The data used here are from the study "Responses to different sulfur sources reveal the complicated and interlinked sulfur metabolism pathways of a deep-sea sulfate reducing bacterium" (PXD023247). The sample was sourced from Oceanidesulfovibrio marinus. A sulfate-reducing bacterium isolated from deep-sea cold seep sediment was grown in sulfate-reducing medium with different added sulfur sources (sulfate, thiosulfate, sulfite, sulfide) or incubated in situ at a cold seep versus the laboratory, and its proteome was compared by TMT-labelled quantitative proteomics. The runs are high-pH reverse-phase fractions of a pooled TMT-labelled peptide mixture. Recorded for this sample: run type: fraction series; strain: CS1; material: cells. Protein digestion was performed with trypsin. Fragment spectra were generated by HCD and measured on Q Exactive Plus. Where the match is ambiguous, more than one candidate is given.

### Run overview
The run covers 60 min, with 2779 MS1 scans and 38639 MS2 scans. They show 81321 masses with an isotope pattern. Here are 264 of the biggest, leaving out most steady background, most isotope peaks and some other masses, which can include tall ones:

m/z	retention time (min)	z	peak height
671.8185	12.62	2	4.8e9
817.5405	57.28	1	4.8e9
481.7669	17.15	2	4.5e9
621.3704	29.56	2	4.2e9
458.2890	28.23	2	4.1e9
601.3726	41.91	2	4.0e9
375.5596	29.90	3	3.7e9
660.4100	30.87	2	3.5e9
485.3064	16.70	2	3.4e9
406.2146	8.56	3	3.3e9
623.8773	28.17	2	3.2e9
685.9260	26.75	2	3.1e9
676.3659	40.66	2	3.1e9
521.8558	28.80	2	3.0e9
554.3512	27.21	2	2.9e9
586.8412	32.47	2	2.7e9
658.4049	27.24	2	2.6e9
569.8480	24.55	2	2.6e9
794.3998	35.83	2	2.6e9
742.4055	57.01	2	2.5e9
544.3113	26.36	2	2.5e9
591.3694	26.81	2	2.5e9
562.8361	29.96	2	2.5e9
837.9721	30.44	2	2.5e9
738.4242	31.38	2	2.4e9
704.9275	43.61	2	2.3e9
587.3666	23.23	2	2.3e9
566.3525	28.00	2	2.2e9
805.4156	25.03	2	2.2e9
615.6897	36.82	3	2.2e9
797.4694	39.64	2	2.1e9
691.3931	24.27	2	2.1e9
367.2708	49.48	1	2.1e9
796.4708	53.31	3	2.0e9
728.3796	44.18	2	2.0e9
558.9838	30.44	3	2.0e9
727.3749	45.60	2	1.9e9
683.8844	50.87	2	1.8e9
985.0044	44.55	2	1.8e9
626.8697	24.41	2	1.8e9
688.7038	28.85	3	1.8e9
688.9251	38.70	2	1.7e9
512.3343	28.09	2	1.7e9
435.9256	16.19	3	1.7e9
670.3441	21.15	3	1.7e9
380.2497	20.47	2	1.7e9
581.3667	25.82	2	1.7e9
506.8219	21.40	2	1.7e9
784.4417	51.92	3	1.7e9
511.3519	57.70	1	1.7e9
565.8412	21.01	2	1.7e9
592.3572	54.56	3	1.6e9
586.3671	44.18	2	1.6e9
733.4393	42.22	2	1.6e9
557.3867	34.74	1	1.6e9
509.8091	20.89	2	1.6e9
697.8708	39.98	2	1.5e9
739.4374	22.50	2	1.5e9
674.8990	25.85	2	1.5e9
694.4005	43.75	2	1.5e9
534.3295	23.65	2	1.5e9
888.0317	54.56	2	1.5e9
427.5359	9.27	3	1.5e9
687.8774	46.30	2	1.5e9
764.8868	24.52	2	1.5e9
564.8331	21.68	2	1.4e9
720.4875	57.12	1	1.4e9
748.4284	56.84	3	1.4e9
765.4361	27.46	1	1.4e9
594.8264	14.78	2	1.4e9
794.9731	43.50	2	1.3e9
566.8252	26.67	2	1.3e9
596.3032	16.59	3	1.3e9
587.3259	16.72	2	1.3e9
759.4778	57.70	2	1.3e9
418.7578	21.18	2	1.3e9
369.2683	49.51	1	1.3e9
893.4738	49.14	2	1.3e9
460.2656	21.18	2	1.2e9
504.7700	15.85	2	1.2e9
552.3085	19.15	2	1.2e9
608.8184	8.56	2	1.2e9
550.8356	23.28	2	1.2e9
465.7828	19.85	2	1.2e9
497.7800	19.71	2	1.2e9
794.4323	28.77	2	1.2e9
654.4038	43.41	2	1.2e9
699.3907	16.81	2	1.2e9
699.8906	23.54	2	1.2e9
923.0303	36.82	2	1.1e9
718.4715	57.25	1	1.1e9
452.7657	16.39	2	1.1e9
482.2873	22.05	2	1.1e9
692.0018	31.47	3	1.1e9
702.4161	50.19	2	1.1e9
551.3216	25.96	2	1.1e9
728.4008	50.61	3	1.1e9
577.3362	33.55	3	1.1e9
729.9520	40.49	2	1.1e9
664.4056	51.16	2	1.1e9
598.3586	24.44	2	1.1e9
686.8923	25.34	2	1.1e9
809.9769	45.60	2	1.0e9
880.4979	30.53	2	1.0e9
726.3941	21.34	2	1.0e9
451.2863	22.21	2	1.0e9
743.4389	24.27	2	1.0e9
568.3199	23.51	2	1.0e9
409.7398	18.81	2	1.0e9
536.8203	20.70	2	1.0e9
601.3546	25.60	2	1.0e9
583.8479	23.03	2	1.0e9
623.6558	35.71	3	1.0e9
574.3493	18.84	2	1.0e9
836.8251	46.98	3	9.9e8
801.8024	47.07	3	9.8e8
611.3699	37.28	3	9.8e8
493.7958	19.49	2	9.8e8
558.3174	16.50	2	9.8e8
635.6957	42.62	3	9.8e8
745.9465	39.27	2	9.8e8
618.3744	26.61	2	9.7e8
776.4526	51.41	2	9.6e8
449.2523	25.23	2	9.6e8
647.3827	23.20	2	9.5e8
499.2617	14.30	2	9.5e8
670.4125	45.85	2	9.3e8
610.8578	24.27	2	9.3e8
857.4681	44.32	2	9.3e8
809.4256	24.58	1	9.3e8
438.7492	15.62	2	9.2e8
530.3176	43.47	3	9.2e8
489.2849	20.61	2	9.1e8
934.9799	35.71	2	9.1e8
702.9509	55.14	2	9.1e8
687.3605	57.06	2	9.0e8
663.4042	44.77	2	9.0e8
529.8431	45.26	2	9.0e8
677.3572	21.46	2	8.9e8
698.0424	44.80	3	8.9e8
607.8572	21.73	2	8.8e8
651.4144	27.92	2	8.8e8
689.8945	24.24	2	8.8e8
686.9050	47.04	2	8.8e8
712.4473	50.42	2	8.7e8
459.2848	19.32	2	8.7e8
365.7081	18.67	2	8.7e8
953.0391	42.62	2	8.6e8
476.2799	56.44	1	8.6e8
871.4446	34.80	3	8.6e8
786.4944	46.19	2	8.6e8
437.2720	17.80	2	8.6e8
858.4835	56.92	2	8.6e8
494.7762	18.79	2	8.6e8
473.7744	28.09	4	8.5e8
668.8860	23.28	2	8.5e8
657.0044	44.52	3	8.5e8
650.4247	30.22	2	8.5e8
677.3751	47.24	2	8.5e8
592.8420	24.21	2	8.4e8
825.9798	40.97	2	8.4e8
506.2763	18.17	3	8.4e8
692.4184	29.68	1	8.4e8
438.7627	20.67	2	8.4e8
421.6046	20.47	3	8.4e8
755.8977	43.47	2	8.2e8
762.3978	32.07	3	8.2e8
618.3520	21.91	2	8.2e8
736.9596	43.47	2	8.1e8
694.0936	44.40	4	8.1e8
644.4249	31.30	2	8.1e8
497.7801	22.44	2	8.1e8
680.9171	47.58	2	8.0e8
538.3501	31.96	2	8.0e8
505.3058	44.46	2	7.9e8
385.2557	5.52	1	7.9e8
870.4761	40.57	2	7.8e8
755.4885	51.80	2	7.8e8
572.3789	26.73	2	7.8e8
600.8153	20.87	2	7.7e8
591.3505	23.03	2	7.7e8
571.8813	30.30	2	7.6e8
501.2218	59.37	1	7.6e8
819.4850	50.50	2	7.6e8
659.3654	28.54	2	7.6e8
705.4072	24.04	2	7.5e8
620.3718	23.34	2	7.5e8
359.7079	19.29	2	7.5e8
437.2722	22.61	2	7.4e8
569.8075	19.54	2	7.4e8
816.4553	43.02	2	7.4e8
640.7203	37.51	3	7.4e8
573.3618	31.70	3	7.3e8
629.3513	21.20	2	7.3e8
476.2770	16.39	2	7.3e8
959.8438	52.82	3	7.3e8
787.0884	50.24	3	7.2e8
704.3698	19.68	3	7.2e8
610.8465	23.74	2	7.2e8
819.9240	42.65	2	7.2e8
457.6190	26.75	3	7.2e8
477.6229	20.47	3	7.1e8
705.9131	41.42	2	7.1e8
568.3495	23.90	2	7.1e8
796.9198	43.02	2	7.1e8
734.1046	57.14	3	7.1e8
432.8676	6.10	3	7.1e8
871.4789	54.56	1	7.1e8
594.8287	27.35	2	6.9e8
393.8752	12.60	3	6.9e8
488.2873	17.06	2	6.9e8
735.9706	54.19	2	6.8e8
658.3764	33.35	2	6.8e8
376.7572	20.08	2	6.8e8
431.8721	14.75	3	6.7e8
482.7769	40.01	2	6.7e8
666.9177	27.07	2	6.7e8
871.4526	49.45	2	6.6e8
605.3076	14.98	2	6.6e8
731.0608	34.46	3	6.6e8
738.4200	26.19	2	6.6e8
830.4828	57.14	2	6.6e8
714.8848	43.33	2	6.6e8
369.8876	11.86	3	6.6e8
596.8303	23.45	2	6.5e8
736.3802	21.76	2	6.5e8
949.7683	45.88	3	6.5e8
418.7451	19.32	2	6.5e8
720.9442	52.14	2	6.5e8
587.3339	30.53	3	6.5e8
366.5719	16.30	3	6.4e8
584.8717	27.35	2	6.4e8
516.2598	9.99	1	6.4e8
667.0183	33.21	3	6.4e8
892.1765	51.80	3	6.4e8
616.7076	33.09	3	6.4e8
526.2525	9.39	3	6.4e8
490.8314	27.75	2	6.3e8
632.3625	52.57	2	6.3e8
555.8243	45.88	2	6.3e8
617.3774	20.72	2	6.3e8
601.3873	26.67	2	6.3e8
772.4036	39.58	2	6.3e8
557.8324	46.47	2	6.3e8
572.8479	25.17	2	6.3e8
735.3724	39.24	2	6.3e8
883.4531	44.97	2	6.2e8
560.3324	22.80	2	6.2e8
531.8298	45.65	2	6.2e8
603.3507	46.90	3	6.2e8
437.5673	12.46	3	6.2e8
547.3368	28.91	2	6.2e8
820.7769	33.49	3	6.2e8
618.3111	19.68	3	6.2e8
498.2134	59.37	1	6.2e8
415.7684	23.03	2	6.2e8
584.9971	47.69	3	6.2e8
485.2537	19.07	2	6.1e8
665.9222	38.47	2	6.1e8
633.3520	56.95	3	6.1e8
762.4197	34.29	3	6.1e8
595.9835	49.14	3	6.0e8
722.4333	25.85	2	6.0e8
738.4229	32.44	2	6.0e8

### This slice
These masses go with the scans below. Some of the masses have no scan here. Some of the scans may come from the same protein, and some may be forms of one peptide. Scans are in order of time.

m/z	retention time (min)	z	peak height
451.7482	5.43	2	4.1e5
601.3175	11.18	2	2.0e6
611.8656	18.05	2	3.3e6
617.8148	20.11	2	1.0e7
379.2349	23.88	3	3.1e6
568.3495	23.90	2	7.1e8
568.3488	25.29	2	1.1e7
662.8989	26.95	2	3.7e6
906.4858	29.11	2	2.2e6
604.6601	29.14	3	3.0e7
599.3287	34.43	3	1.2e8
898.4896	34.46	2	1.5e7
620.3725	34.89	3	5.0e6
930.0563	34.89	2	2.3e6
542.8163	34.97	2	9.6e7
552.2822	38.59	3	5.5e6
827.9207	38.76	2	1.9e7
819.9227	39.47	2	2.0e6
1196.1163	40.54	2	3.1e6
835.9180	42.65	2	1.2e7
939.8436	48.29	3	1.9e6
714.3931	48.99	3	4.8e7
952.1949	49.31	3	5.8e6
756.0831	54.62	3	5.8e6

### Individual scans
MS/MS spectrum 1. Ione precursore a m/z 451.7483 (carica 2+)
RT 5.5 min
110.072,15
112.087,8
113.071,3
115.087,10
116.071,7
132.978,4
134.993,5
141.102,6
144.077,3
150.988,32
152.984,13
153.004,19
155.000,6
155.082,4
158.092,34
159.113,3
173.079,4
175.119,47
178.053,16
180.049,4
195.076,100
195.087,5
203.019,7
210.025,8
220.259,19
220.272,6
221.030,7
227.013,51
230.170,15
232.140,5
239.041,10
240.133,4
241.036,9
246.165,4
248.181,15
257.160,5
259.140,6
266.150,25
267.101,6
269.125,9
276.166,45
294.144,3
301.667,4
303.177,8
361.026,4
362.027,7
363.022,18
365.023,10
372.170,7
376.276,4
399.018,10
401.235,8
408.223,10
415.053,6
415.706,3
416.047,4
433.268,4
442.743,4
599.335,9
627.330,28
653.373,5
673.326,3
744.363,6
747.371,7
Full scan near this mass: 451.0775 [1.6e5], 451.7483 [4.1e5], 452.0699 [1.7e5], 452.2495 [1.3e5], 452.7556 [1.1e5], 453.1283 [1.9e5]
Assignments: [(175.119, "y1"), (276.166, "y2"), (158.092, "y1-NH3"), (627.330, "b5"), (230.170, "intact tag"), (599.335, "a5"), (401.235, "b3"), (112.087, "R-NH3 immonium"), (259.140, "y2-NH3"), (442.743, "prec-H2O++")]
Leading candidate: [TMT6plex]-GGGPETR (prob. 35%); something unlisted (prob. 65%)
Source protein: ABC transporter ATP-binding protein (E8L03_08355, A0ABX6NEA7), if the peptide is right

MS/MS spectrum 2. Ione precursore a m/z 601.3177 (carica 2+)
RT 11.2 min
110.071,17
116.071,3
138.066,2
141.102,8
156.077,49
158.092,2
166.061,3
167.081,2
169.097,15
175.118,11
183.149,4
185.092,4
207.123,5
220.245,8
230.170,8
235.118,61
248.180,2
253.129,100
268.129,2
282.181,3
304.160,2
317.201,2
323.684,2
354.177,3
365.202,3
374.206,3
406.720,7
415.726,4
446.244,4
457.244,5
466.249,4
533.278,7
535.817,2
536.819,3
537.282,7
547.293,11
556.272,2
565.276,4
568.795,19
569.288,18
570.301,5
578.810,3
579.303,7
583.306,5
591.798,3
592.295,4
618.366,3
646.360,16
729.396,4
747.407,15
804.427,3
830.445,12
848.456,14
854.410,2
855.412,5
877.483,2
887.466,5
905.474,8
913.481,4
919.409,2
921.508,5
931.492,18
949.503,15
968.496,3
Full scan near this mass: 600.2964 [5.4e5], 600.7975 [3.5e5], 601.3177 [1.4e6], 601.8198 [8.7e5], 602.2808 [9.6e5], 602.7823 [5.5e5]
Assignments: [(253.129, "y2"), (235.118, "y2-H2O"), (156.077, "y1"), (931.492, "b7-H2O"), (110.071, "H immonium"), (646.360, "b4"), (949.503, "b7"), (747.407, "b5"), (848.456, "b6"), (830.445, "b6-H2O"), (547.293, "b3"), (230.170, "intact tag"), (921.508, "a7"), (446.244, "b2"), (729.396, "b5-H2O"), (618.366, "a4"), (354.177, "y3"), (317.201, "b1"), (138.066, "y1-H2O"), (556.272, "y5")]
Leading candidate: [TMT6plex]-SETVTTTPH (prob. 99%)
Source protein: ABC transporter ATP-binding protein (E8L03_08355, A0ABX6NEA7)

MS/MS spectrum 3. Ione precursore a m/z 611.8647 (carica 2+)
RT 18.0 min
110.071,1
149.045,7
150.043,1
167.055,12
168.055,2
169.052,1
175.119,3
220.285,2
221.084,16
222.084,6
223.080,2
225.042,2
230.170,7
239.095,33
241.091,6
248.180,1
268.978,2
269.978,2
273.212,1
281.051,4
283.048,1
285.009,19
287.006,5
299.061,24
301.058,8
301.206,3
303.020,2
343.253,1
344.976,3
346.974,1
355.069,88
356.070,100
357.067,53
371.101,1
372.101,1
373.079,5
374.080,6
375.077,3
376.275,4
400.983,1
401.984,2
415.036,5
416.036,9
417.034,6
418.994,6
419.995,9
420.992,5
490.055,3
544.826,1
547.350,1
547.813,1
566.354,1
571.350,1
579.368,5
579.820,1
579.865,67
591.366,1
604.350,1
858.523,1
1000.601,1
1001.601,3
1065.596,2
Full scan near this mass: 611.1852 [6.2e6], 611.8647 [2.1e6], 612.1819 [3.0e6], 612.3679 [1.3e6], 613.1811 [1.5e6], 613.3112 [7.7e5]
Assignments: [(579.865, "prec-CH4SO++"), (230.170, "intact tag"), (376.275, "y1"), (301.206, "b1"), (591.366, "y3"), (273.212, "a1"), (858.523, "y6-CH4SO")]
Leading candidate: [TMT6plex]-AM[Oxidation]ALNTK[TMT6plex] (prob. 90%)
Source protein: Nickel ABC transporter, nickel/metallophore periplasmic binding protein (nikA, A0ABX6NJP1)

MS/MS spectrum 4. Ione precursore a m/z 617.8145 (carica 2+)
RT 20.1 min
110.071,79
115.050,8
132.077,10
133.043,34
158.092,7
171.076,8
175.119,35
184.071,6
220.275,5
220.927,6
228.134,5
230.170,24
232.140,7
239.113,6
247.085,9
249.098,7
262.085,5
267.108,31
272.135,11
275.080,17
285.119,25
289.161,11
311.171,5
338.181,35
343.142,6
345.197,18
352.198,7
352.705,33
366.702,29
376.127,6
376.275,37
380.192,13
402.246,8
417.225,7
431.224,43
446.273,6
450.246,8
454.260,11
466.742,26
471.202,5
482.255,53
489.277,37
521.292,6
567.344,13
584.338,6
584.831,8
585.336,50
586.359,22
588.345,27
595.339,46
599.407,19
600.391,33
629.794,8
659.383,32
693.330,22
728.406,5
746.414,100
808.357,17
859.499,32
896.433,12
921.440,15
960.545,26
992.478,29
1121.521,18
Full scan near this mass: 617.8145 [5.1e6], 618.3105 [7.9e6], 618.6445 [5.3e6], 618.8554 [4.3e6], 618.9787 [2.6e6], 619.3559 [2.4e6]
Assignments: [(746.414, "y7"), (489.277, "y4"), (175.119, "y1"), (133.043, "C(cam) immonium"), (859.499, "y8"), (659.383, "y6"), (588.345, "y5"), (960.545, "y9"), (275.080, "b3"), (272.135, "y2-NH3"), (289.161, "y2"), (247.085, "a3"), (402.246, "y3"), (115.050, "b2"), (158.092, "y1-NH3"), (376.127, "b4"), (728.406, "y7-H2O"), (471.202, "b5-H2O")]
Leading candidate: GGC[Carbamidomethyl]TLSAVSINR (prob. 99%)
Source protein: PPM-type phosphatase domain-containing protein (E8L03_11380, A0ABX6NHG9)

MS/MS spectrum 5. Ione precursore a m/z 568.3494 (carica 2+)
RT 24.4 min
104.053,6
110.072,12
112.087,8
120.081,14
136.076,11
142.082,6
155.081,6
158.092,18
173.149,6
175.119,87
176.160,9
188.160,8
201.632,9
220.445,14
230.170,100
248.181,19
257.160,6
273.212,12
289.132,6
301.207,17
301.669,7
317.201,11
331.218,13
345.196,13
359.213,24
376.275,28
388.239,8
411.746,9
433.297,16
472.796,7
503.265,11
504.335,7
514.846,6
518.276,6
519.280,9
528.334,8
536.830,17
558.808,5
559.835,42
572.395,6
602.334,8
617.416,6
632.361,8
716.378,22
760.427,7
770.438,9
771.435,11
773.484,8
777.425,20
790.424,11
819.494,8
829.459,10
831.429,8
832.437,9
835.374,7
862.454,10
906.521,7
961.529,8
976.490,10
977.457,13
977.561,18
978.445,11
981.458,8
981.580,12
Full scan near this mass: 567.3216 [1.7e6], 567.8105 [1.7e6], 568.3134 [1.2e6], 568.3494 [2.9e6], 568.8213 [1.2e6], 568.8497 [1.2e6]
Assignments: [(230.170, "intact tag"), (559.835, "prec-NH3++"), (376.275, "y1"), (301.207, "b1"), (433.297, "y2"), (273.212, "a1"), (519.280, "b3"), (760.427, "b6"), (104.053, "M immonium"), (617.416, "y4")]
Leading candidate: [TMT6plex]-AM[Oxidation]AALGK[TMT6plex] (prob. 90%); [TMT6plex]-AM[Oxidation]ALAGK[TMT6plex] (prob. 5%)
Source protein: ABC transporter ATP-binding protein (E8L03_08355, A0ABX6NEA7)

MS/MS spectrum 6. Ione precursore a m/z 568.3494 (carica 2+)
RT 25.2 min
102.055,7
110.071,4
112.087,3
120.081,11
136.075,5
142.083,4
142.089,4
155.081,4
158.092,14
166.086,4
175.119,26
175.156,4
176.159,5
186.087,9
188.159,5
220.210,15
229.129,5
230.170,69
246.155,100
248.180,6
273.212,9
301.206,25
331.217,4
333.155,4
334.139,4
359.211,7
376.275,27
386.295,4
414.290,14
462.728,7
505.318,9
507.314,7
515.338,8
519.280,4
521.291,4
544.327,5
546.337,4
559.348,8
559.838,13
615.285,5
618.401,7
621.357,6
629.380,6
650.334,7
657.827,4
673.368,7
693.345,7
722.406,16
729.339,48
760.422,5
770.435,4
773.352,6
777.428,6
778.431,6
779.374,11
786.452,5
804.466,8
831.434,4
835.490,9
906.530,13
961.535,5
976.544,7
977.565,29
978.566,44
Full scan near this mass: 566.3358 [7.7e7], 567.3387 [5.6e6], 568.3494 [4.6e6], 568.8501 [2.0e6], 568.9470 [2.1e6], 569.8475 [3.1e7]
The same precursor as scan 5. Shared peaks include scan 5's b1, b3, b6 and y1.
Assignments: [(230.170, "intact tag"), (376.275, "y1"), (301.206, "b1"), (559.838, "prec-NH3++"), (273.212, "a1"), (835.490, "y6"), (559.348, "prec-H2O++"), (760.422, "b6"), (519.280, "b3")]
Leading candidate: [TMT6plex]-AM[Oxidation]AALGK[TMT6plex] (prob. 85%); something unlisted (prob. 15%)
Source protein: ABC transporter ATP-binding protein (E8L03_08355, A0ABX6NEA7)

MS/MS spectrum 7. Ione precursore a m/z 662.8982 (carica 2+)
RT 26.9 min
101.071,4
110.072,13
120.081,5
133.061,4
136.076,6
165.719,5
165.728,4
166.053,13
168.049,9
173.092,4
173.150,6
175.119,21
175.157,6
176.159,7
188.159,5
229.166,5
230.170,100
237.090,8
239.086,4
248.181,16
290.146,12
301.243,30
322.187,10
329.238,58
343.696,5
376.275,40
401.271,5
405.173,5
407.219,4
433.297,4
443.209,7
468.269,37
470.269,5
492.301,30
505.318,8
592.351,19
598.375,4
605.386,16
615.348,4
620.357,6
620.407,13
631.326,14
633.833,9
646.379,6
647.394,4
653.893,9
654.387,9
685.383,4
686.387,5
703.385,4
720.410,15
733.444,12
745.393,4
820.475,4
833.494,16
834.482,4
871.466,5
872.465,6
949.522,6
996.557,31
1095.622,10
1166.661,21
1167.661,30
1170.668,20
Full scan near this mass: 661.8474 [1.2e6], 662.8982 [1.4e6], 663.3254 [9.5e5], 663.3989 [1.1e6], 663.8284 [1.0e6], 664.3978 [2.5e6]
Assignments: [(230.170, "intact tag"), (329.238, "b1"), (376.275, "y1"), (996.557, "y6"), (301.243, "a1"), (492.301, "b2"), (592.351, "y3"), (833.494, "y5"), (605.386, "b3"), (720.410, "y4"), (733.444, "b4"), (654.387, "prec-NH3++"), (653.893, "prec-H2O++"), (505.318, "y2"), (136.076, "Y immonium"), (949.522, "b6"), (820.475, "b5"), (703.385, "y4-NH3"), (101.071, "Q immonium")]
Leading candidate: [TMT6plex]-VYLQSEK[TMT6plex] (prob. 99%)
Source protein: PPM-type phosphatase domain-containing protein (E8L03_11380, A0ABX6NHG9)

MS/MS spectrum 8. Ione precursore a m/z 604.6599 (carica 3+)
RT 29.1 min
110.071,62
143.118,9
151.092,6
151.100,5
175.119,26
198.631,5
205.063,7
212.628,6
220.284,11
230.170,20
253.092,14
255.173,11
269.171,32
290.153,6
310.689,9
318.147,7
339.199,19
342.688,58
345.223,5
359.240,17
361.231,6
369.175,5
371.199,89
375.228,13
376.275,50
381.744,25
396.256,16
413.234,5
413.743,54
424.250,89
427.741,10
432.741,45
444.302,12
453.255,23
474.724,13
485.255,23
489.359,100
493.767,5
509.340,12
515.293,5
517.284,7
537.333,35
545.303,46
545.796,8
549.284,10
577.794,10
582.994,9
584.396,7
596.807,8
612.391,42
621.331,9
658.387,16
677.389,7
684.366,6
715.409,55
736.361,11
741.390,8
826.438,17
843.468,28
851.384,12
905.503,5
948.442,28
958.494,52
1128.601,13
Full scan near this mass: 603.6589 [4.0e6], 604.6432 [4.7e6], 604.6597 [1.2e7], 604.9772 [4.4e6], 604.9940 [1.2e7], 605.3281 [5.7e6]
Assignments: [(371.199, "b5++"), (424.250, "b2"), (110.071, "H immonium"), (342.688, "b4++"), (715.409, "y7"), (958.494, "y9"), (545.303, "y5"), (537.333, "b3"), (269.171, "b3++"), (843.468, "y8"), (175.119, "y1"), (485.255, "b7++"), (230.170, "intact tag"), (826.438, "y8-NH3"), (359.240, "y3"), (396.256, "a2"), (658.387, "y6"), (1128.601, "y11"), (509.340, "a3"), (577.794, "b9++"), (427.741, "b6++"), (549.284, "b8++"), (741.390, "b5"), (318.147, "internal IM[Oxidation]G"), (677.389, "b5-CH4SO"), (205.063, "internal M[Oxidation]G"), (684.366, "b4"), (212.628, "b2++"), (905.503, "b7-CH4SO"), (413.234, "y8-H2O++")]
Leading candidate: [TMT6plex]-GHIM[Oxidation]GIDQGLGEAIR (prob. 99%)
Source protein: Hemerythrin (DQK91_01060, A0A6P1ZL72)

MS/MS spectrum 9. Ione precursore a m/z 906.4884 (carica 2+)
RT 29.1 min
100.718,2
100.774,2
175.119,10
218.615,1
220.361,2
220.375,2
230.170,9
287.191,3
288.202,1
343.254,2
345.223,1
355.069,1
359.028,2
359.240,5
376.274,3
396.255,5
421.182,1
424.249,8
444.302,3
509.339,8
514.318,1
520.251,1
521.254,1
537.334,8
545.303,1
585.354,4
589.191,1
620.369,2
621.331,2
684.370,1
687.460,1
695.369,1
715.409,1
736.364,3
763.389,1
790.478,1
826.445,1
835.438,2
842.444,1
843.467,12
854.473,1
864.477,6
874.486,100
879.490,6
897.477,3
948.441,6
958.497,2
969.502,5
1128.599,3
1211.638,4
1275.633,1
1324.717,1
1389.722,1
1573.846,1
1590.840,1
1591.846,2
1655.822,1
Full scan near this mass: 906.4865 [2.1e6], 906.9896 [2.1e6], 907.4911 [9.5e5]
The same neutral mass as scan 8, in a different charge state and at about the same time. The peaks in common include that scan's b4, y1, y3, y5, y7, y8, y9 and y11.
Assignments: [(874.486, "prec-CH4SO++"), (843.467, "y8"), (175.119, "y1"), (230.170, "intact tag"), (509.339, "a3"), (424.249, "b2"), (537.334, "b3"), (396.255, "a2"), (969.502, "b7"), (359.240, "y3"), (1211.638, "y12-CH4SO"), (1128.599, "y11"), (897.477, "prec-H2O++"), (287.191, "b1"), (620.369, "b4-CH4SO"), (958.497, "y9"), (1389.722, "b12-CH4SO"), (1324.717, "y13-CH4SO"), (826.445, "y8-NH3"), (684.370, "b4"), (715.409, "y7"), (790.478, "b6-CH4SO"), (1275.633, "y12"), (288.202, "y2"), (545.303, "y5"), (763.389, "y14++"), (854.473, "b6"), (1573.846, "b14-CH4SO")]
Leading candidate: [TMT6plex]-GHIM[Oxidation]GIDQGLGEAIR (prob. 99%)
Source protein: Hemerythrin (DQK91_01060, A0A6P1ZL72)

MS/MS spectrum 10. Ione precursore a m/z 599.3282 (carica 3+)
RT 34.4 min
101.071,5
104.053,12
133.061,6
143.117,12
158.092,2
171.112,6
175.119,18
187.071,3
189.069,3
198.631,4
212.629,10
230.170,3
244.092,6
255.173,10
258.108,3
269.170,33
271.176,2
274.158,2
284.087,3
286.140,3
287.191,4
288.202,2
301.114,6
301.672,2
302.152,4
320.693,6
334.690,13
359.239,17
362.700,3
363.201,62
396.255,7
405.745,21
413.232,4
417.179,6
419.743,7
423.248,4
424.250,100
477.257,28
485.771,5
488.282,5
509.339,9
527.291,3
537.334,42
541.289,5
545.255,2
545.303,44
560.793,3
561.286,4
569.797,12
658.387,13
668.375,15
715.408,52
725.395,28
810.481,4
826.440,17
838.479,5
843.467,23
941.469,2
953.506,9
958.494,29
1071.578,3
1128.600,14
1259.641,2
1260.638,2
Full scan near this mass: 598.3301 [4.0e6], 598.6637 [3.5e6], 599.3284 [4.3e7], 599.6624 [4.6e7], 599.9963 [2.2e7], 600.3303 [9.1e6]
Relative to scan 8, this peptide measures about 16.00 Da lighter. Shared peaks include scan 8's y1, y3, y5, y6, y7, y8, y9 and y11. Moved by the same mass, divided by the ion's charge: scan 8's b4 to 668.375, b4++ to 334.690, b5 to 725.395, b5++ to 363.201, b6++ to 419.743.
Assignments: [(424.250, "b2"), (363.201, "b5++"), (715.408, "y7"), (545.303, "y5"), (537.334, "b3"), (269.170, "b3++"), (958.494, "y9"), (725.395, "b5"), (477.257, "b7++"), (843.467, "y8"), (175.119, "y1"), (359.239, "y3"), (826.440, "y8-NH3"), (668.375, "b4"), (1128.600, "y11"), (658.387, "y6"), (334.690, "b4++"), (143.117, "internal GI-CO"), (569.797, "b9++"), (104.053, "M immonium"), (212.629, "b2++"), (953.506, "b7"), (509.339, "a3"), (396.255, "a2"), (419.743, "b6++"), (244.092, "internal DQ"), (301.114, "internal DQG"), (171.112, "internal GI"), (320.693, "y6-H2O++"), (417.179, "internal MGID"), (541.289, "b8++"), (838.479, "b6"), (101.071, "Q immonium"), (488.282, "y4"), (302.152, "internal IMG"), (287.191, "b1"), (810.481, "a6"), (413.232, "y8-H2O++"), (561.286, "b9-NH3++"), (286.140, "internal GID"), (189.069, "internal MG"), (187.071, "internal GE"), (1071.578, "y10"), (258.108, "internal GEA"), (527.291, "y5-H2O"), (230.170, "intact tag"), (560.793, "b9-H2O++"), (1260.638, "y12 isotope"), (941.469, "y9-NH3"), (271.176, "y2-NH3"), (1259.641, "y12"), (288.202, "y2"), (158.092, "y1-NH3")]
Leading candidate: [TMT6plex]-GHIMGIDQGLGEAIR (prob. 99%)
Source protein: Hemerythrin (DQK91_01060, A0A6P1ZL72)

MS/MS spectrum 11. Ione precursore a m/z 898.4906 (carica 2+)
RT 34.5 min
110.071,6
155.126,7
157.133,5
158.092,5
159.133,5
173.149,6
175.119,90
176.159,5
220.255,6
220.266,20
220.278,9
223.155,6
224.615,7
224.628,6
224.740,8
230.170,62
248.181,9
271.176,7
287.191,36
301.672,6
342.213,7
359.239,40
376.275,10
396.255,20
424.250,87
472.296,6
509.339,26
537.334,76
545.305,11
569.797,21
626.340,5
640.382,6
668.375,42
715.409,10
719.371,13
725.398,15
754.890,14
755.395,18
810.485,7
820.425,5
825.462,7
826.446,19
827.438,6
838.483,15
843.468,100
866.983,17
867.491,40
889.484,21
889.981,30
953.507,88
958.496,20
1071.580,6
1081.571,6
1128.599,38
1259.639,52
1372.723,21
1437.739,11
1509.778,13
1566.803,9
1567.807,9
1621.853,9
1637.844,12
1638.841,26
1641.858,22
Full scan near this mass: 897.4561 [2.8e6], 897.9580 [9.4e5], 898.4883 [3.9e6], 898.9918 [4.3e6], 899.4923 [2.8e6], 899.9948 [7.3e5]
Same neutral mass as scan 10, in a different charge state and at about the same time. Recurring here: scan 10's y3, y5, y7, y8, y9, y10, y11 and y12.
Assignments: [(843.468, "y8"), (175.119, "y1"), (953.507, "b7"), (424.250, "b2"), (537.334, "b3"), (230.170, "intact tag"), (1259.639, "y12"), (668.375, "b4"), (359.239, "y3"), (1128.599, "y11"), (287.191, "b1"), (889.981, "prec-NH3++"), (509.339, "a3"), (889.484, "prec-H2O++"), (1372.723, "y13"), (569.797, "b9++"), (958.496, "y9"), (396.255, "a2"), (826.446, "y8-NH3"), (755.395, "y14++"), (838.483, "b6"), (725.398, "b5"), (754.890, "b13++"), (1509.778, "y14"), (719.371, "b12++"), (545.305, "y5"), (1437.739, "b12"), (715.409, "y7"), (1621.853, "b14"), (810.485, "a6"), (342.213, "y3-NH3"), (271.176, "y2-NH3"), (825.462, "y8-H2O"), (1081.571, "b8"), (640.382, "y6-H2O"), (110.071, "H immonium"), (1071.580, "y10"), (158.092, "y1-NH3"), (626.340, "b10++")]
Leading candidate: [TMT6plex]-GHIMGIDQGLGEAIR (prob. 99%)
Source protein: Hemerythrin (DQK91_01060, A0A6P1ZL72)

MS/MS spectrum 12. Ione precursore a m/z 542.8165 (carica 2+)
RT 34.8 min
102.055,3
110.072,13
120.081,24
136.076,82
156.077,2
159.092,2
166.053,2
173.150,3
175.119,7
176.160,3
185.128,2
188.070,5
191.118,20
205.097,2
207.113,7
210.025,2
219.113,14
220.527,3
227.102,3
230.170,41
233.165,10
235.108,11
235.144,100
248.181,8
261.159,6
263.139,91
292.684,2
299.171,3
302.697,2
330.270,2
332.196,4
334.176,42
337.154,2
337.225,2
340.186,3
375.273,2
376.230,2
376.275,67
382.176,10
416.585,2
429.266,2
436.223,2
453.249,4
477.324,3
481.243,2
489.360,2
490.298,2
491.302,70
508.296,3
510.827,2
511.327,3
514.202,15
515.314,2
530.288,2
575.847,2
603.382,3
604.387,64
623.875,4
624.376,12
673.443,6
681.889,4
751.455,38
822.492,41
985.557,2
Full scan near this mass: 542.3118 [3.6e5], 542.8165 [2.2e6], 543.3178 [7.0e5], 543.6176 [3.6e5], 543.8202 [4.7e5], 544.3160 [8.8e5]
Assignments: [(235.144, "a2"), (263.139, "b2"), (136.076, "Y immonium"), (491.302, "y2"), (376.275, "y1"), (604.387, "y3"), (334.176, "b3"), (230.170, "intact tag"), (822.492, "y5"), (751.455, "y4"), (120.081, "F immonium"), (191.118, "internal AF-CO"), (219.113, "internal AF"), (235.108, "internal YA"), (382.176, "internal YAF"), (233.165, "internal FL-CO"), (207.113, "internal YA-CO"), (261.159, "internal FL"), (453.249, "a4"), (332.196, "internal AFL"), (376.230, "y4++"), (481.243, "b4"), (985.557, "y6")]
Leading candidate: VYAFLDK[TMT6plex] (prob. 99%)
Source protein: Glycine betaine ABC transporter substrate-binding protein (DQK91_03140, A0A6P1ZJF1)

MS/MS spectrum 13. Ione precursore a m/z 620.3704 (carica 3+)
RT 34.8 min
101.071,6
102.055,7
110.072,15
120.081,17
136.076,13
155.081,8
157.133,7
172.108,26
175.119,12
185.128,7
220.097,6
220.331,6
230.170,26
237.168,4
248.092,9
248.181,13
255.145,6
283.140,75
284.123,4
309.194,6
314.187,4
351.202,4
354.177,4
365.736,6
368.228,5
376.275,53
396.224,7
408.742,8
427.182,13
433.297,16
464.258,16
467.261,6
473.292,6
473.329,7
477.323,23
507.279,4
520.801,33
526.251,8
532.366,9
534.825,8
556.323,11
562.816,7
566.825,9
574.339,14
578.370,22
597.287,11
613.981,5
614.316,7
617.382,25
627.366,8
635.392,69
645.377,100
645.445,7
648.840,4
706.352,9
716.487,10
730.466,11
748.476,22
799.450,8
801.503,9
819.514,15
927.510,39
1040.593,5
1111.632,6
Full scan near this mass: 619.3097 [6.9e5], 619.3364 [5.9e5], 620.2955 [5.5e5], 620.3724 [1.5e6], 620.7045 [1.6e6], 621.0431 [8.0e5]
Assignments: [(645.377, "b5"), (283.140, "internal PGQ"), (635.392, "y4"), (376.275, "y1"), (927.510, "b8"), (230.170, "intact tag"), (617.382, "y4-H2O"), (477.323, "y2"), (748.476, "y5"), (578.370, "y3"), (819.514, "y6"), (574.339, "b4"), (730.466, "y5-H2O"), (801.503, "y6-H2O"), (799.450, "b7"), (155.081, "internal PG"), (627.366, "b5-H2O"), (185.128, "internal IA"), (396.224, "internal PGQI"), (157.133, "internal IA-CO"), (467.261, "internal PGQIA"), (473.292, "b3"), (309.194, "y4-H2O++"), (365.736, "y5-H2O++"), (1111.632, "b10"), (101.071, "Q immonium"), (1040.593, "b9"), (354.177, "internal APGQ")]
Leading candidate: [TMT6plex]-GSVTAPGQIALGTTK[TMT6plex] (prob. 99%)
Source protein: PPM-type phosphatase domain-containing protein (E8L03_11380, A0ABX6NHG9)

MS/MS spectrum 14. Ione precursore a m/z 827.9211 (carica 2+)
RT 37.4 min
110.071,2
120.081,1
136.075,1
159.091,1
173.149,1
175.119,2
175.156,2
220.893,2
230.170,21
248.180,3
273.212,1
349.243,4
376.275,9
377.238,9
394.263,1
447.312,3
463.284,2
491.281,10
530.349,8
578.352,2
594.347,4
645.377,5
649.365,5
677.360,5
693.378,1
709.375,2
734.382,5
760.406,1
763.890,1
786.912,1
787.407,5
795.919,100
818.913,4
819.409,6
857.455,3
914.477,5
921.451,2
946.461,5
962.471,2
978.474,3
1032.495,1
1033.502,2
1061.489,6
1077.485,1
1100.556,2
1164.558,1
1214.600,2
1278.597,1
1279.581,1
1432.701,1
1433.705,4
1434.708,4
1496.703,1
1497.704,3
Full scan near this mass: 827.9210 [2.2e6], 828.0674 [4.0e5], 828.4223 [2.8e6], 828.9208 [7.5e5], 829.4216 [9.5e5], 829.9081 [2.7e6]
Assignments: [(795.919, "prec-CH4SO++"), (230.170, "intact tag"), (491.281, "b2"), (377.238, "b1"), (376.275, "y1"), (530.349, "y3-CH4SO"), (819.409, "prec-NH3++"), (1061.489, "b7"), (677.360, "b3"), (914.477, "y7-CH4SO"), (946.461, "b6"), (649.365, "a3"), (734.382, "b4"), (645.377, "y4-CH4SO"), (349.243, "a1"), (818.913, "prec-H2O++"), (594.347, "y3"), (857.455, "y6-CH4SO"), (447.312, "y2"), (978.474, "y7"), (709.375, "y4"), (921.451, "y6"), (1100.556, "y8-CH4SO"), (1214.600, "y9-CH4SO"), (463.284, "a2"), (1278.597, "y9"), (1164.558, "y8"), (159.091, "W immonium"), (760.406, "y5-CH4SO"), (120.081, "F immonium")]
Leading candidate: [TMT6plex]-FNWGPDDM[Oxidation]AK[TMT6plex] (prob. 99%)
Source protein: Glycine betaine ABC transporter substrate-binding protein (DQK91_03140, A0A6P1ZJF1)

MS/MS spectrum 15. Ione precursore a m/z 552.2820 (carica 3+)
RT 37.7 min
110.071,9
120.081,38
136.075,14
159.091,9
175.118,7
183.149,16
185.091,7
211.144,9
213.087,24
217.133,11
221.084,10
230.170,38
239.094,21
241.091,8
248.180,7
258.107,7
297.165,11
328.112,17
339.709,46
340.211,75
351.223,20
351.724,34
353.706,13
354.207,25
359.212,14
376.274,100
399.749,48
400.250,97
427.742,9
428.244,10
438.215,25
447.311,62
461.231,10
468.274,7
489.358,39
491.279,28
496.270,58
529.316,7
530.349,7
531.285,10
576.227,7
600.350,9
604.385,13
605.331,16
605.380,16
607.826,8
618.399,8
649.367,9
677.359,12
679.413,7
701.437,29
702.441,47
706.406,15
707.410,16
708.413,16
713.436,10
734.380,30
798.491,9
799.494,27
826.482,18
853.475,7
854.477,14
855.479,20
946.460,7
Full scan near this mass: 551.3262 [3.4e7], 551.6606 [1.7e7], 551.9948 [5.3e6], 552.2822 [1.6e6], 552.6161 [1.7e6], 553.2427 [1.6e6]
The same neutral mass as scan 14, at another charge and at about the same time. Shared peaks include that scan's b2, b3, b4, b6, y1 and y2.
Assignments: [(376.274, "y1"), (447.311, "y2"), (230.170, "intact tag"), (120.081, "F immonium"), (734.380, "b4"), (491.279, "b2"), (328.112, "internal PDD"), (677.359, "b3"), (461.231, "y6++"), (649.367, "a3"), (159.091, "W immonium"), (946.460, "b6"), (530.349, "y3-CH4SO")]
Leading candidate: [TMT6plex]-FNWGPDDM[Oxidation]AK[TMT6plex] (prob. 99%)
Source protein: Glycine betaine ABC transporter substrate-binding protein (DQK91_03140, A0A6P1ZJF1)
Looks chimeric with: [TMT6plex]-EHPLFPPDLK[TMT6plex] (3+), giving y2 489.358, b2 496.270, y3 604.385, y4 701.437, b4 706.406, y5 798.491, b5 853.475

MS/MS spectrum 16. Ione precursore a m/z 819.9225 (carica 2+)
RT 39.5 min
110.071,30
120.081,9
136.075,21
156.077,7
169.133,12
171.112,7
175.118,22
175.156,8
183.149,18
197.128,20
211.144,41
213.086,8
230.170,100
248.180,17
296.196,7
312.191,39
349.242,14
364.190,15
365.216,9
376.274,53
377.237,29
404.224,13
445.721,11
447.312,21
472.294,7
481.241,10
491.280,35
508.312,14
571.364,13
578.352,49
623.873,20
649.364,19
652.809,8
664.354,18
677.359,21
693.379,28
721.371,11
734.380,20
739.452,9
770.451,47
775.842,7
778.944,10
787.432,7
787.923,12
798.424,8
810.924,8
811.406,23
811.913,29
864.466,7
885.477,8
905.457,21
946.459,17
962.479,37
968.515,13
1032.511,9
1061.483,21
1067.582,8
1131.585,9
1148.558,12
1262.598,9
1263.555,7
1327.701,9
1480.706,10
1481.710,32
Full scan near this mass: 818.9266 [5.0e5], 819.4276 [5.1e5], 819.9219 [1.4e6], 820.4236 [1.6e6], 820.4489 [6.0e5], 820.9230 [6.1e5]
Against scan 15, this peptide measures about 15.99 Da lighter. The peaks in common include that scan's b2, b3, b4, b6, y1 and y2.
Assignments: [(230.170, "intact tag"), (376.274, "y1"), (578.352, "y3"), (962.479, "y7"), (491.280, "b2"), (811.913, "prec-NH3++ isotope"), (377.237, "b1"), (693.379, "y4"), (811.406, "prec-NH3++"), (1061.483, "b7"), (905.457, "y6"), (447.312, "y2"), (677.359, "b3"), (734.380, "b4"), (649.364, "a3"), (946.459, "b6"), (349.242, "a1"), (1148.558, "y8"), (1262.598, "y9"), (120.081, "F immonium"), (1263.555, "b9")]
Leading candidate: [TMT6plex]-FNWGPDDMAK[TMT6plex] (prob. 99%)
Source protein: Glycine betaine ABC transporter substrate-binding protein (DQK91_03140, A0A6P1ZJF1)

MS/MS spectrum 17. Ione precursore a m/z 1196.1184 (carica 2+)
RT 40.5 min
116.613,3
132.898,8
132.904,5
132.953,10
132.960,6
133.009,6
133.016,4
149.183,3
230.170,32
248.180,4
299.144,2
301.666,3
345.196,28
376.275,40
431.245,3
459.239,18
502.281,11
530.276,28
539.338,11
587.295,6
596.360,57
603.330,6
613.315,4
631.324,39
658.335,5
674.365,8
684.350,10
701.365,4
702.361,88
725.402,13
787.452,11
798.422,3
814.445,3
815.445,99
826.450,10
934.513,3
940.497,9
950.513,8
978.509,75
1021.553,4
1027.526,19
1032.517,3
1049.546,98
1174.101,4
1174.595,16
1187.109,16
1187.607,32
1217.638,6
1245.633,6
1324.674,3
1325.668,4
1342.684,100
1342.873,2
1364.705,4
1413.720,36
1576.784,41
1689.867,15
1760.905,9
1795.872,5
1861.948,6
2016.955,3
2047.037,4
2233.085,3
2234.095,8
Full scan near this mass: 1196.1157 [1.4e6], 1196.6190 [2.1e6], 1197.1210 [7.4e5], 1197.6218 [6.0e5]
Assignments: [(1342.684, "y10"), (815.445, "b6"), (1049.546, "b8"), (702.361, "b5"), (978.509, "b7"), (596.360, "y3"), (1576.784, "y12"), (376.275, "y1"), (631.324, "b4"), (1413.720, "y11"), (230.170, "intact tag"), (1187.607, "prec-NH3++"), (530.276, "b3"), (345.196, "b1"), (1027.526, "y7"), (459.239, "b2"), (1187.109, "prec-H2O++"), (1174.595, "y8"), (1689.867, "y13"), (725.402, "y4"), (502.281, "a3"), (787.452, "a6"), (539.338, "y2"), (684.350, "b5-H2O"), (826.450, "y5"), (940.497, "y6"), (1760.905, "y14"), (950.513, "a7"), (674.365, "a5"), (1217.638, "b10"), (1861.948, "y15"), (603.330, "a4"), (1245.633, "y9"), (1795.872, "b15"), (1021.553, "a8"), (1364.705, "b11"), (1325.668, "y10-NH3"), (2047.037, "y17"), (613.315, "b4-H2O"), (1324.674, "y10-H2O"), (431.245, "a2"), (1032.517, "b8-NH3"), (798.422, "b6-NH3")]
Leading candidate: [TMT6plex]-DNATAIYAPAFSNTEGYK[TMT6plex] (prob. 99%)
Source protein: PPM-type phosphatase domain-containing protein (E8L03_11380, A0ABX6NHG9)

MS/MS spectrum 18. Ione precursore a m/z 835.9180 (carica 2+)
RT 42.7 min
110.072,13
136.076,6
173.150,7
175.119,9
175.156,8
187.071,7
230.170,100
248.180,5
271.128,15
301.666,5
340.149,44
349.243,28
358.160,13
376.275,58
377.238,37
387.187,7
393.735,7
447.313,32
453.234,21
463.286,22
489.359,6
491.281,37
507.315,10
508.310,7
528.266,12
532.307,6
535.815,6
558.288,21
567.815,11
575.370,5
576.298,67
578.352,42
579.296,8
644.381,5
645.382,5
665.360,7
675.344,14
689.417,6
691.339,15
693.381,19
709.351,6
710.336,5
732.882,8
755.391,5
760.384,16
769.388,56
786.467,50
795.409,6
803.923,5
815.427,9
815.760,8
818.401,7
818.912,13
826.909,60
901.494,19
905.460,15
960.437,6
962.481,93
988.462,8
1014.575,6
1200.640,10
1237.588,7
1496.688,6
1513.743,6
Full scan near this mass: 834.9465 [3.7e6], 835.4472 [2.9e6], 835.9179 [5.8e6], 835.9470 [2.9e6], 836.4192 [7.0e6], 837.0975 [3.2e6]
Compared with scan 16, the neutral mass is about 31.99 Da heavier. The peaks in common include scan 16's b1, b2, y1, y2, y3, y4, y6 and y7. Moved by the same mass: that scan's b3 to 709.351.
Assignments: [(230.170, "intact tag"), (962.481, "y7"), (826.909, "prec-H2O++"), (376.275, "y1"), (578.352, "y3"), (377.238, "b1"), (491.281, "b2"), (447.313, "y2"), (349.243, "a1"), (463.286, "a2"), (453.234, "y6++"), (693.381, "y4"), (905.460, "y6"), (691.339, "b3-H2O"), (960.437, "b6-H2O"), (709.351, "b3")]
Leading candidate: [TMT6plex]-FNW[Dioxidation]GPDDMAK[TMT6plex] (prob. 90%)
Source protein: Glycine betaine ABC transporter substrate-binding protein (DQK91_03140, A0A6P1ZJF1)

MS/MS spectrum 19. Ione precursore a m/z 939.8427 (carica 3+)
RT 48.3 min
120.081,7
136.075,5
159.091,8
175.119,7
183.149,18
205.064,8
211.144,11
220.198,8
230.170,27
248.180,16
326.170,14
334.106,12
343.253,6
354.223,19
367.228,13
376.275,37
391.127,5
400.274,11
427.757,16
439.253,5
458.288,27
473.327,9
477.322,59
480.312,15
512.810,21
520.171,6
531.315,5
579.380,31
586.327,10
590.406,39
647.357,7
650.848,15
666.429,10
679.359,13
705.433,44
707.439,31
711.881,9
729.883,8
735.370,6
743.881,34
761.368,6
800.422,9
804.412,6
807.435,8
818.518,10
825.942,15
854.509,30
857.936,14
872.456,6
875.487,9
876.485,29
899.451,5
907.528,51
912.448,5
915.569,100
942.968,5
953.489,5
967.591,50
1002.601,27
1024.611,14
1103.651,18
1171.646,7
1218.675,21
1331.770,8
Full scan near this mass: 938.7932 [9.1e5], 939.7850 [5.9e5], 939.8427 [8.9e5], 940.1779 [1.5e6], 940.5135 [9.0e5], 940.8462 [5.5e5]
Assignments: [(915.569, "y6"), (477.322, "y2"), (967.591, "b6"), (705.433, "y4"), (590.406, "y3"), (376.275, "y1"), (743.881, "b11++"), (707.439, "b4"), (579.380, "b3"), (854.509, "b5"), (458.288, "y6++"), (230.170, "intact tag"), (1002.601, "y7"), (512.810, "b7++"), (1218.675, "y9"), (354.223, "b4++"), (1103.651, "y8"), (183.149, "internal PI-CO"), (427.757, "b5++"), (650.848, "b9++"), (480.312, "b2"), (326.170, "internal PID"), (1024.611, "b7"), (857.936, "b13++"), (367.228, "b1"), (679.359, "b10++"), (334.106, "internal GM[Oxidation]E"), (211.144, "internal PI"), (818.518, "y5"), (586.327, "b8++"), (800.422, "b12++"), (1331.770, "y10"), (205.064, "internal GM[Oxidation]"), (1171.646, "b8"), (120.081, "F immonium"), (735.370, "b11-NH3++"), (391.127, "internal GM[Oxidation]EG"), (942.968, "b15-H2O++"), (439.253, "internal PIDI"), (899.451, "b14-H2O++")]
Leading candidate: [TMT6plex]-HLVQFIGM[Oxidation]EGELDTSPIDITK[TMT6plex] (prob. 99%)
Source protein: PPM-type phosphatase domain-containing protein (E8L03_11380, A0ABX6NHG9)

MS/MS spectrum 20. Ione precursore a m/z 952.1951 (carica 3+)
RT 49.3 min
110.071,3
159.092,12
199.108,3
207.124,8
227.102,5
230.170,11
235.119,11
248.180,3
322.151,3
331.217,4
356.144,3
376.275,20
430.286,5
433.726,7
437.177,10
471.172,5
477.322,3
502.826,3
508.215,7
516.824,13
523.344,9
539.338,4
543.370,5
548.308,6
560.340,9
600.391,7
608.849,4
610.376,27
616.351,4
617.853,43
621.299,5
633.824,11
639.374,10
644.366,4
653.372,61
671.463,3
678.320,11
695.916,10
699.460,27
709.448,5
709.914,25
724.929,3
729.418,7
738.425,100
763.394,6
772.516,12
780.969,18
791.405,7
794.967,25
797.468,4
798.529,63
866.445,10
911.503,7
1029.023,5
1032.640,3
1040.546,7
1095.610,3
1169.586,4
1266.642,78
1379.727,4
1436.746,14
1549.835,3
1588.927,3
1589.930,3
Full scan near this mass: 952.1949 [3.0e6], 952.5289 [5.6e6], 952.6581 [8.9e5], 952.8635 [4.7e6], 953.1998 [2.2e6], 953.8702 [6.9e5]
Assignments: [(738.425, "b13++"), (1266.642, "y9"), (798.529, "b6"), (653.372, "b11++"), (617.853, "b10++"), (610.376, "y3"), (699.460, "b5"), (709.914, "b12++"), (794.967, "b14++"), (376.275, "y1"), (1436.746, "y11"), (516.824, "b8++"), (633.824, "y9++"), (230.170, "intact tag"), (235.119, "internal PH"), (437.177, "internal PHSD"), (523.344, "y2"), (560.340, "b9++"), (207.124, "internal PH-CO"), (911.503, "y6"), (729.418, "b13-H2O++"), (1040.546, "y7"), (508.215, "internal PHSDA"), (600.391, "b4"), (543.370, "b3"), (430.286, "b2"), (621.299, "internal PHSDAL"), (471.172, "internal PEED"), (709.448, "y4"), (227.102, "internal PE"), (1029.023, "y17++"), (1169.586, "y8"), (1379.727, "y10"), (608.849, "b10-H2O++"), (644.366, "b11-H2O++"), (331.217, "b1"), (1589.930, "b14 isotope"), (322.151, "internal PHS"), (671.463, "a5"), (1588.927, "b14"), (356.144, "internal PEE"), (110.071, "H immonium"), (1549.835, "y12"), (1032.640, "b8"), (199.108, "internal PE-CO")]
Leading candidate: [TMT6plex]-TVLGVVPHSDALGLPEEDSVSFK[TMT6plex] (prob. 99%)
Source protein: Cobyric acid synthase (cobQ, A0A6P1ZC27)

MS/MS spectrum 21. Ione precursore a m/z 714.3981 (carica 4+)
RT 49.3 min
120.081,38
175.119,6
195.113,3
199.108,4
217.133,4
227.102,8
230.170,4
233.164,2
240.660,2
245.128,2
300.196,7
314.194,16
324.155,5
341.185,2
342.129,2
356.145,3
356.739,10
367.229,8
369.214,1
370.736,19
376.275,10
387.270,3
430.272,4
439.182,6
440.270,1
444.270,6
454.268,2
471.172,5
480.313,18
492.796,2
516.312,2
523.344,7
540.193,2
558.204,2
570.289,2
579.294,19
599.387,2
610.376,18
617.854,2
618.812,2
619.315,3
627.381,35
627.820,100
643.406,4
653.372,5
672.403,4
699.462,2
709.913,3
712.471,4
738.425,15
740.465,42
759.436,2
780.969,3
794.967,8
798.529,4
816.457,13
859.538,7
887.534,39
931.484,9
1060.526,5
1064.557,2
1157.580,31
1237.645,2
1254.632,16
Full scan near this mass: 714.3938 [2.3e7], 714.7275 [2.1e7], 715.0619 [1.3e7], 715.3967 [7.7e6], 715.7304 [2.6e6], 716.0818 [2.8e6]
Same neutral mass as scan 20, at another charge and at about the same time. Shared peaks include that scan's b10++, b11++, b12++, b13++, b14++, y1, y2 and y3.
Assignments: [(120.081, "F immonium"), (610.376, "y3"), (738.425, "b13++"), (376.275, "y1"), (794.967, "b14++"), (523.344, "y2"), (653.372, "b11++"), (798.529, "b6"), (230.170, "intact tag"), (709.913, "b12++"), (617.854, "b10++"), (699.462, "b5"), (1064.557, "b19-H2O++")]
Leading candidate: [TMT6plex]-TVLGVVPHSDALGLPEEDSVSFK[TMT6plex] (prob. 90%)
Source protein: Cobyric acid synthase (cobQ, A0A6P1ZC27)
Looks chimeric with: [TMT6plex]-HLFIFPPEDGSGVEVLR (3+), giving y1 175.119, y3 387.270, b2 480.313, y4 516.312, b3 627.381, y6 672.403, b4 740.465, y7 759.436, y8 816.457, b5 887.534, y9 931.484, y10 1060.526, y11 1157.580, y12 1254.632

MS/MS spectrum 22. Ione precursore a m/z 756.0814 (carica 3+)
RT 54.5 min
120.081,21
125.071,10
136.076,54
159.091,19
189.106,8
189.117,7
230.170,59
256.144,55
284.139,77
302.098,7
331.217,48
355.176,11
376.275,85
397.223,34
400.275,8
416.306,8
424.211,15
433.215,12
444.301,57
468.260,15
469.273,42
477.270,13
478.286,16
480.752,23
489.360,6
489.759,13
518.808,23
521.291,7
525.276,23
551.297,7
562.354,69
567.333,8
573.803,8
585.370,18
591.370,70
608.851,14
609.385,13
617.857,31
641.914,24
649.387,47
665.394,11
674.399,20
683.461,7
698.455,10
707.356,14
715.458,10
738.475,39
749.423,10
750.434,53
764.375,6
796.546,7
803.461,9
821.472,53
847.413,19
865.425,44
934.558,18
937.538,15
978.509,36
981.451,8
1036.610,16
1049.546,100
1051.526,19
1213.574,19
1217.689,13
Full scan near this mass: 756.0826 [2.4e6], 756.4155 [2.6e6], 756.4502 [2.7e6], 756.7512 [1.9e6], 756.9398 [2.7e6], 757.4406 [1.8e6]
Assignments: [(1049.546, "b8"), (376.275, "y1"), (562.354, "y2"), (230.170, "intact tag"), (136.076, "Y immonium"), (750.434, "y4"), (821.472, "y5"), (649.387, "y3"), (865.425, "b6"), (978.509, "b7"), (397.223, "internal PWL"), (847.413, "b6-H2O"), (159.091, "W immonium"), (934.558, "y6"), (468.260, "internal IAPW"), (707.356, "b4"), (1217.689, "y8"), (355.176, "internal APW"), (803.461, "y5-H2O"), (521.291, "b2"), (764.375, "b5")]
Leading candidate: [TMT6plex]-YQADGTIAPWLATSWK[TMT6plex] (prob. 99%)
Source protein: Nickel ABC transporter, nickel/metallophore periplasmic binding protein (nikA, A0ABX6NJP1)

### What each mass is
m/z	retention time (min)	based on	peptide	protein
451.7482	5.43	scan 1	[TMT6plex]-GGGPETR (only a guess)	ABC transporter ATP-binding protein (A0ABX6NEA7), if the peptide is right
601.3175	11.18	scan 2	[TMT6plex]-SETVTTTPH	ABC transporter ATP-binding protein (A0ABX6NEA7)
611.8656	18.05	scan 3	[TMT6plex]-AM[Oxidation]ALNTK[TMT6plex]	nikA
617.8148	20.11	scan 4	GGC[Carbamidomethyl]TLSAVSINR	PPM-type phosphatase domain-containing protein (A0ABX6NHG9)
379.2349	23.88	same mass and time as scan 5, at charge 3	[TMT6plex]-AM[Oxidation]AALGK[TMT6plex]	ABC transporter ATP-binding protein (A0ABX6NEA7)
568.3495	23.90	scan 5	[TMT6plex]-AM[Oxidation]AALGK[TMT6plex]	ABC transporter ATP-binding protein (A0ABX6NEA7)
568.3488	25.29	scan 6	[TMT6plex]-AM[Oxidation]AALGK[TMT6plex]	ABC transporter ATP-binding protein (A0ABX6NEA7)
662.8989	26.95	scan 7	[TMT6plex]-VYLQSEK[TMT6plex]	PPM-type phosphatase domain-containing protein (A0ABX6NHG9)
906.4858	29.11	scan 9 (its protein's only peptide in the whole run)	[TMT6plex]-GHIM[Oxidation]GIDQGLGEAIR	Hemerythrin (A0A6P1ZL72) (rests on one peptide)
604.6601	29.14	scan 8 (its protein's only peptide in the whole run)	[TMT6plex]-GHIM[Oxidation]GIDQGLGEAIR	Hemerythrin (A0A6P1ZL72) (rests on one peptide)
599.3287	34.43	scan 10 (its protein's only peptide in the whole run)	[TMT6plex]-GHIMGIDQGLGEAIR	Hemerythrin (A0A6P1ZL72) (rests on one peptide)
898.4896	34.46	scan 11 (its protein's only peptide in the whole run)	[TMT6plex]-GHIMGIDQGLGEAIR	Hemerythrin (A0A6P1ZL72) (rests on one peptide)
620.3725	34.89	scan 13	[TMT6plex]-GSVTAPGQIALGTTK[TMT6plex]	PPM-type phosphatase domain-containing protein (A0ABX6NHG9)
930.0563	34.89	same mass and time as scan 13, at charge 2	[TMT6plex]-GSVTAPGQIALGTTK[TMT6plex]	PPM-type phosphatase domain-containing protein (A0ABX6NHG9)
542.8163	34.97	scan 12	VYAFLDK[TMT6plex]	Glycine betaine ABC transporter substrate-binding protein (A0A6P1ZJF1)
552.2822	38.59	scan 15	[TMT6plex]-FNWGPDDM[Oxidation]AK[TMT6plex]	Glycine betaine ABC transporter substrate-binding protein (A0A6P1ZJF1)
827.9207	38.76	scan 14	[TMT6plex]-FNWGPDDM[Oxidation]AK[TMT6plex]	Glycine betaine ABC transporter substrate-binding protein (A0A6P1ZJF1)
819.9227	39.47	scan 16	[TMT6plex]-FNWGPDDMAK[TMT6plex]	Glycine betaine ABC transporter substrate-binding protein (A0A6P1ZJF1)
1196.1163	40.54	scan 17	[TMT6plex]-DNATAIYAPAFSNTEGYK[TMT6plex]	PPM-type phosphatase domain-containing protein (A0ABX6NHG9)
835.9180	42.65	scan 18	[TMT6plex]-FNW[Dioxidation]GPDDMAK[TMT6plex]	Glycine betaine ABC transporter substrate-binding protein (A0A6P1ZJF1)
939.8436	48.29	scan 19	[TMT6plex]-HLVQFIGM[Oxidation]EGELDTSPIDITK[TMT6plex]	PPM-type phosphatase domain-containing protein (A0ABX6NHG9)
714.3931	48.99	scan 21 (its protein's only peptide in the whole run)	[TMT6plex]-TVLGVVPHSDALGLPEEDSVSFK[TMT6plex]	cobQ (rests on one peptide)
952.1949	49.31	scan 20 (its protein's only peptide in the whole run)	[TMT6plex]-TVLGVVPHSDALGLPEEDSVSFK[TMT6plex]	cobQ (rests on one peptide)
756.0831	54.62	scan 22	[TMT6plex]-YQADGTIAPWLATSWK[TMT6plex]	nikA

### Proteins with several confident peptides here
- Scans 2, 5 and 6: 2 peptides of ABC transporter ATP-binding protein (E8L03_08355, A0ABX6NEA7). These scans cover residues 2-10 and 197-203 of its 528 residues. Scan 1 may belong here too.
- Scans 3 and 22: 2 peptides of Nickel ABC transporter, nickel/metallophore periplasmic binding protein (nikA, A0ABX6NJP1). These scans cover residues 70-85 and 293-299 of its 543 residues.
- Scans 4, 7, 13, 17 and 19: 5 peptides of PPM-type phosphatase domain-containing protein (E8L03_11380, A0ABX6NHG9). These scans cover residues 24-38, 125-136, 150-156, 187-207 and 257-274 of its 361 residues.
- Scans 12, 14, 15, 16 and 18: 2 peptides of Glycine betaine ABC transporter substrate-binding protein (DQK91_03140, A0A6P1ZJF1). These scans cover residues 236-252 of its 283 residues.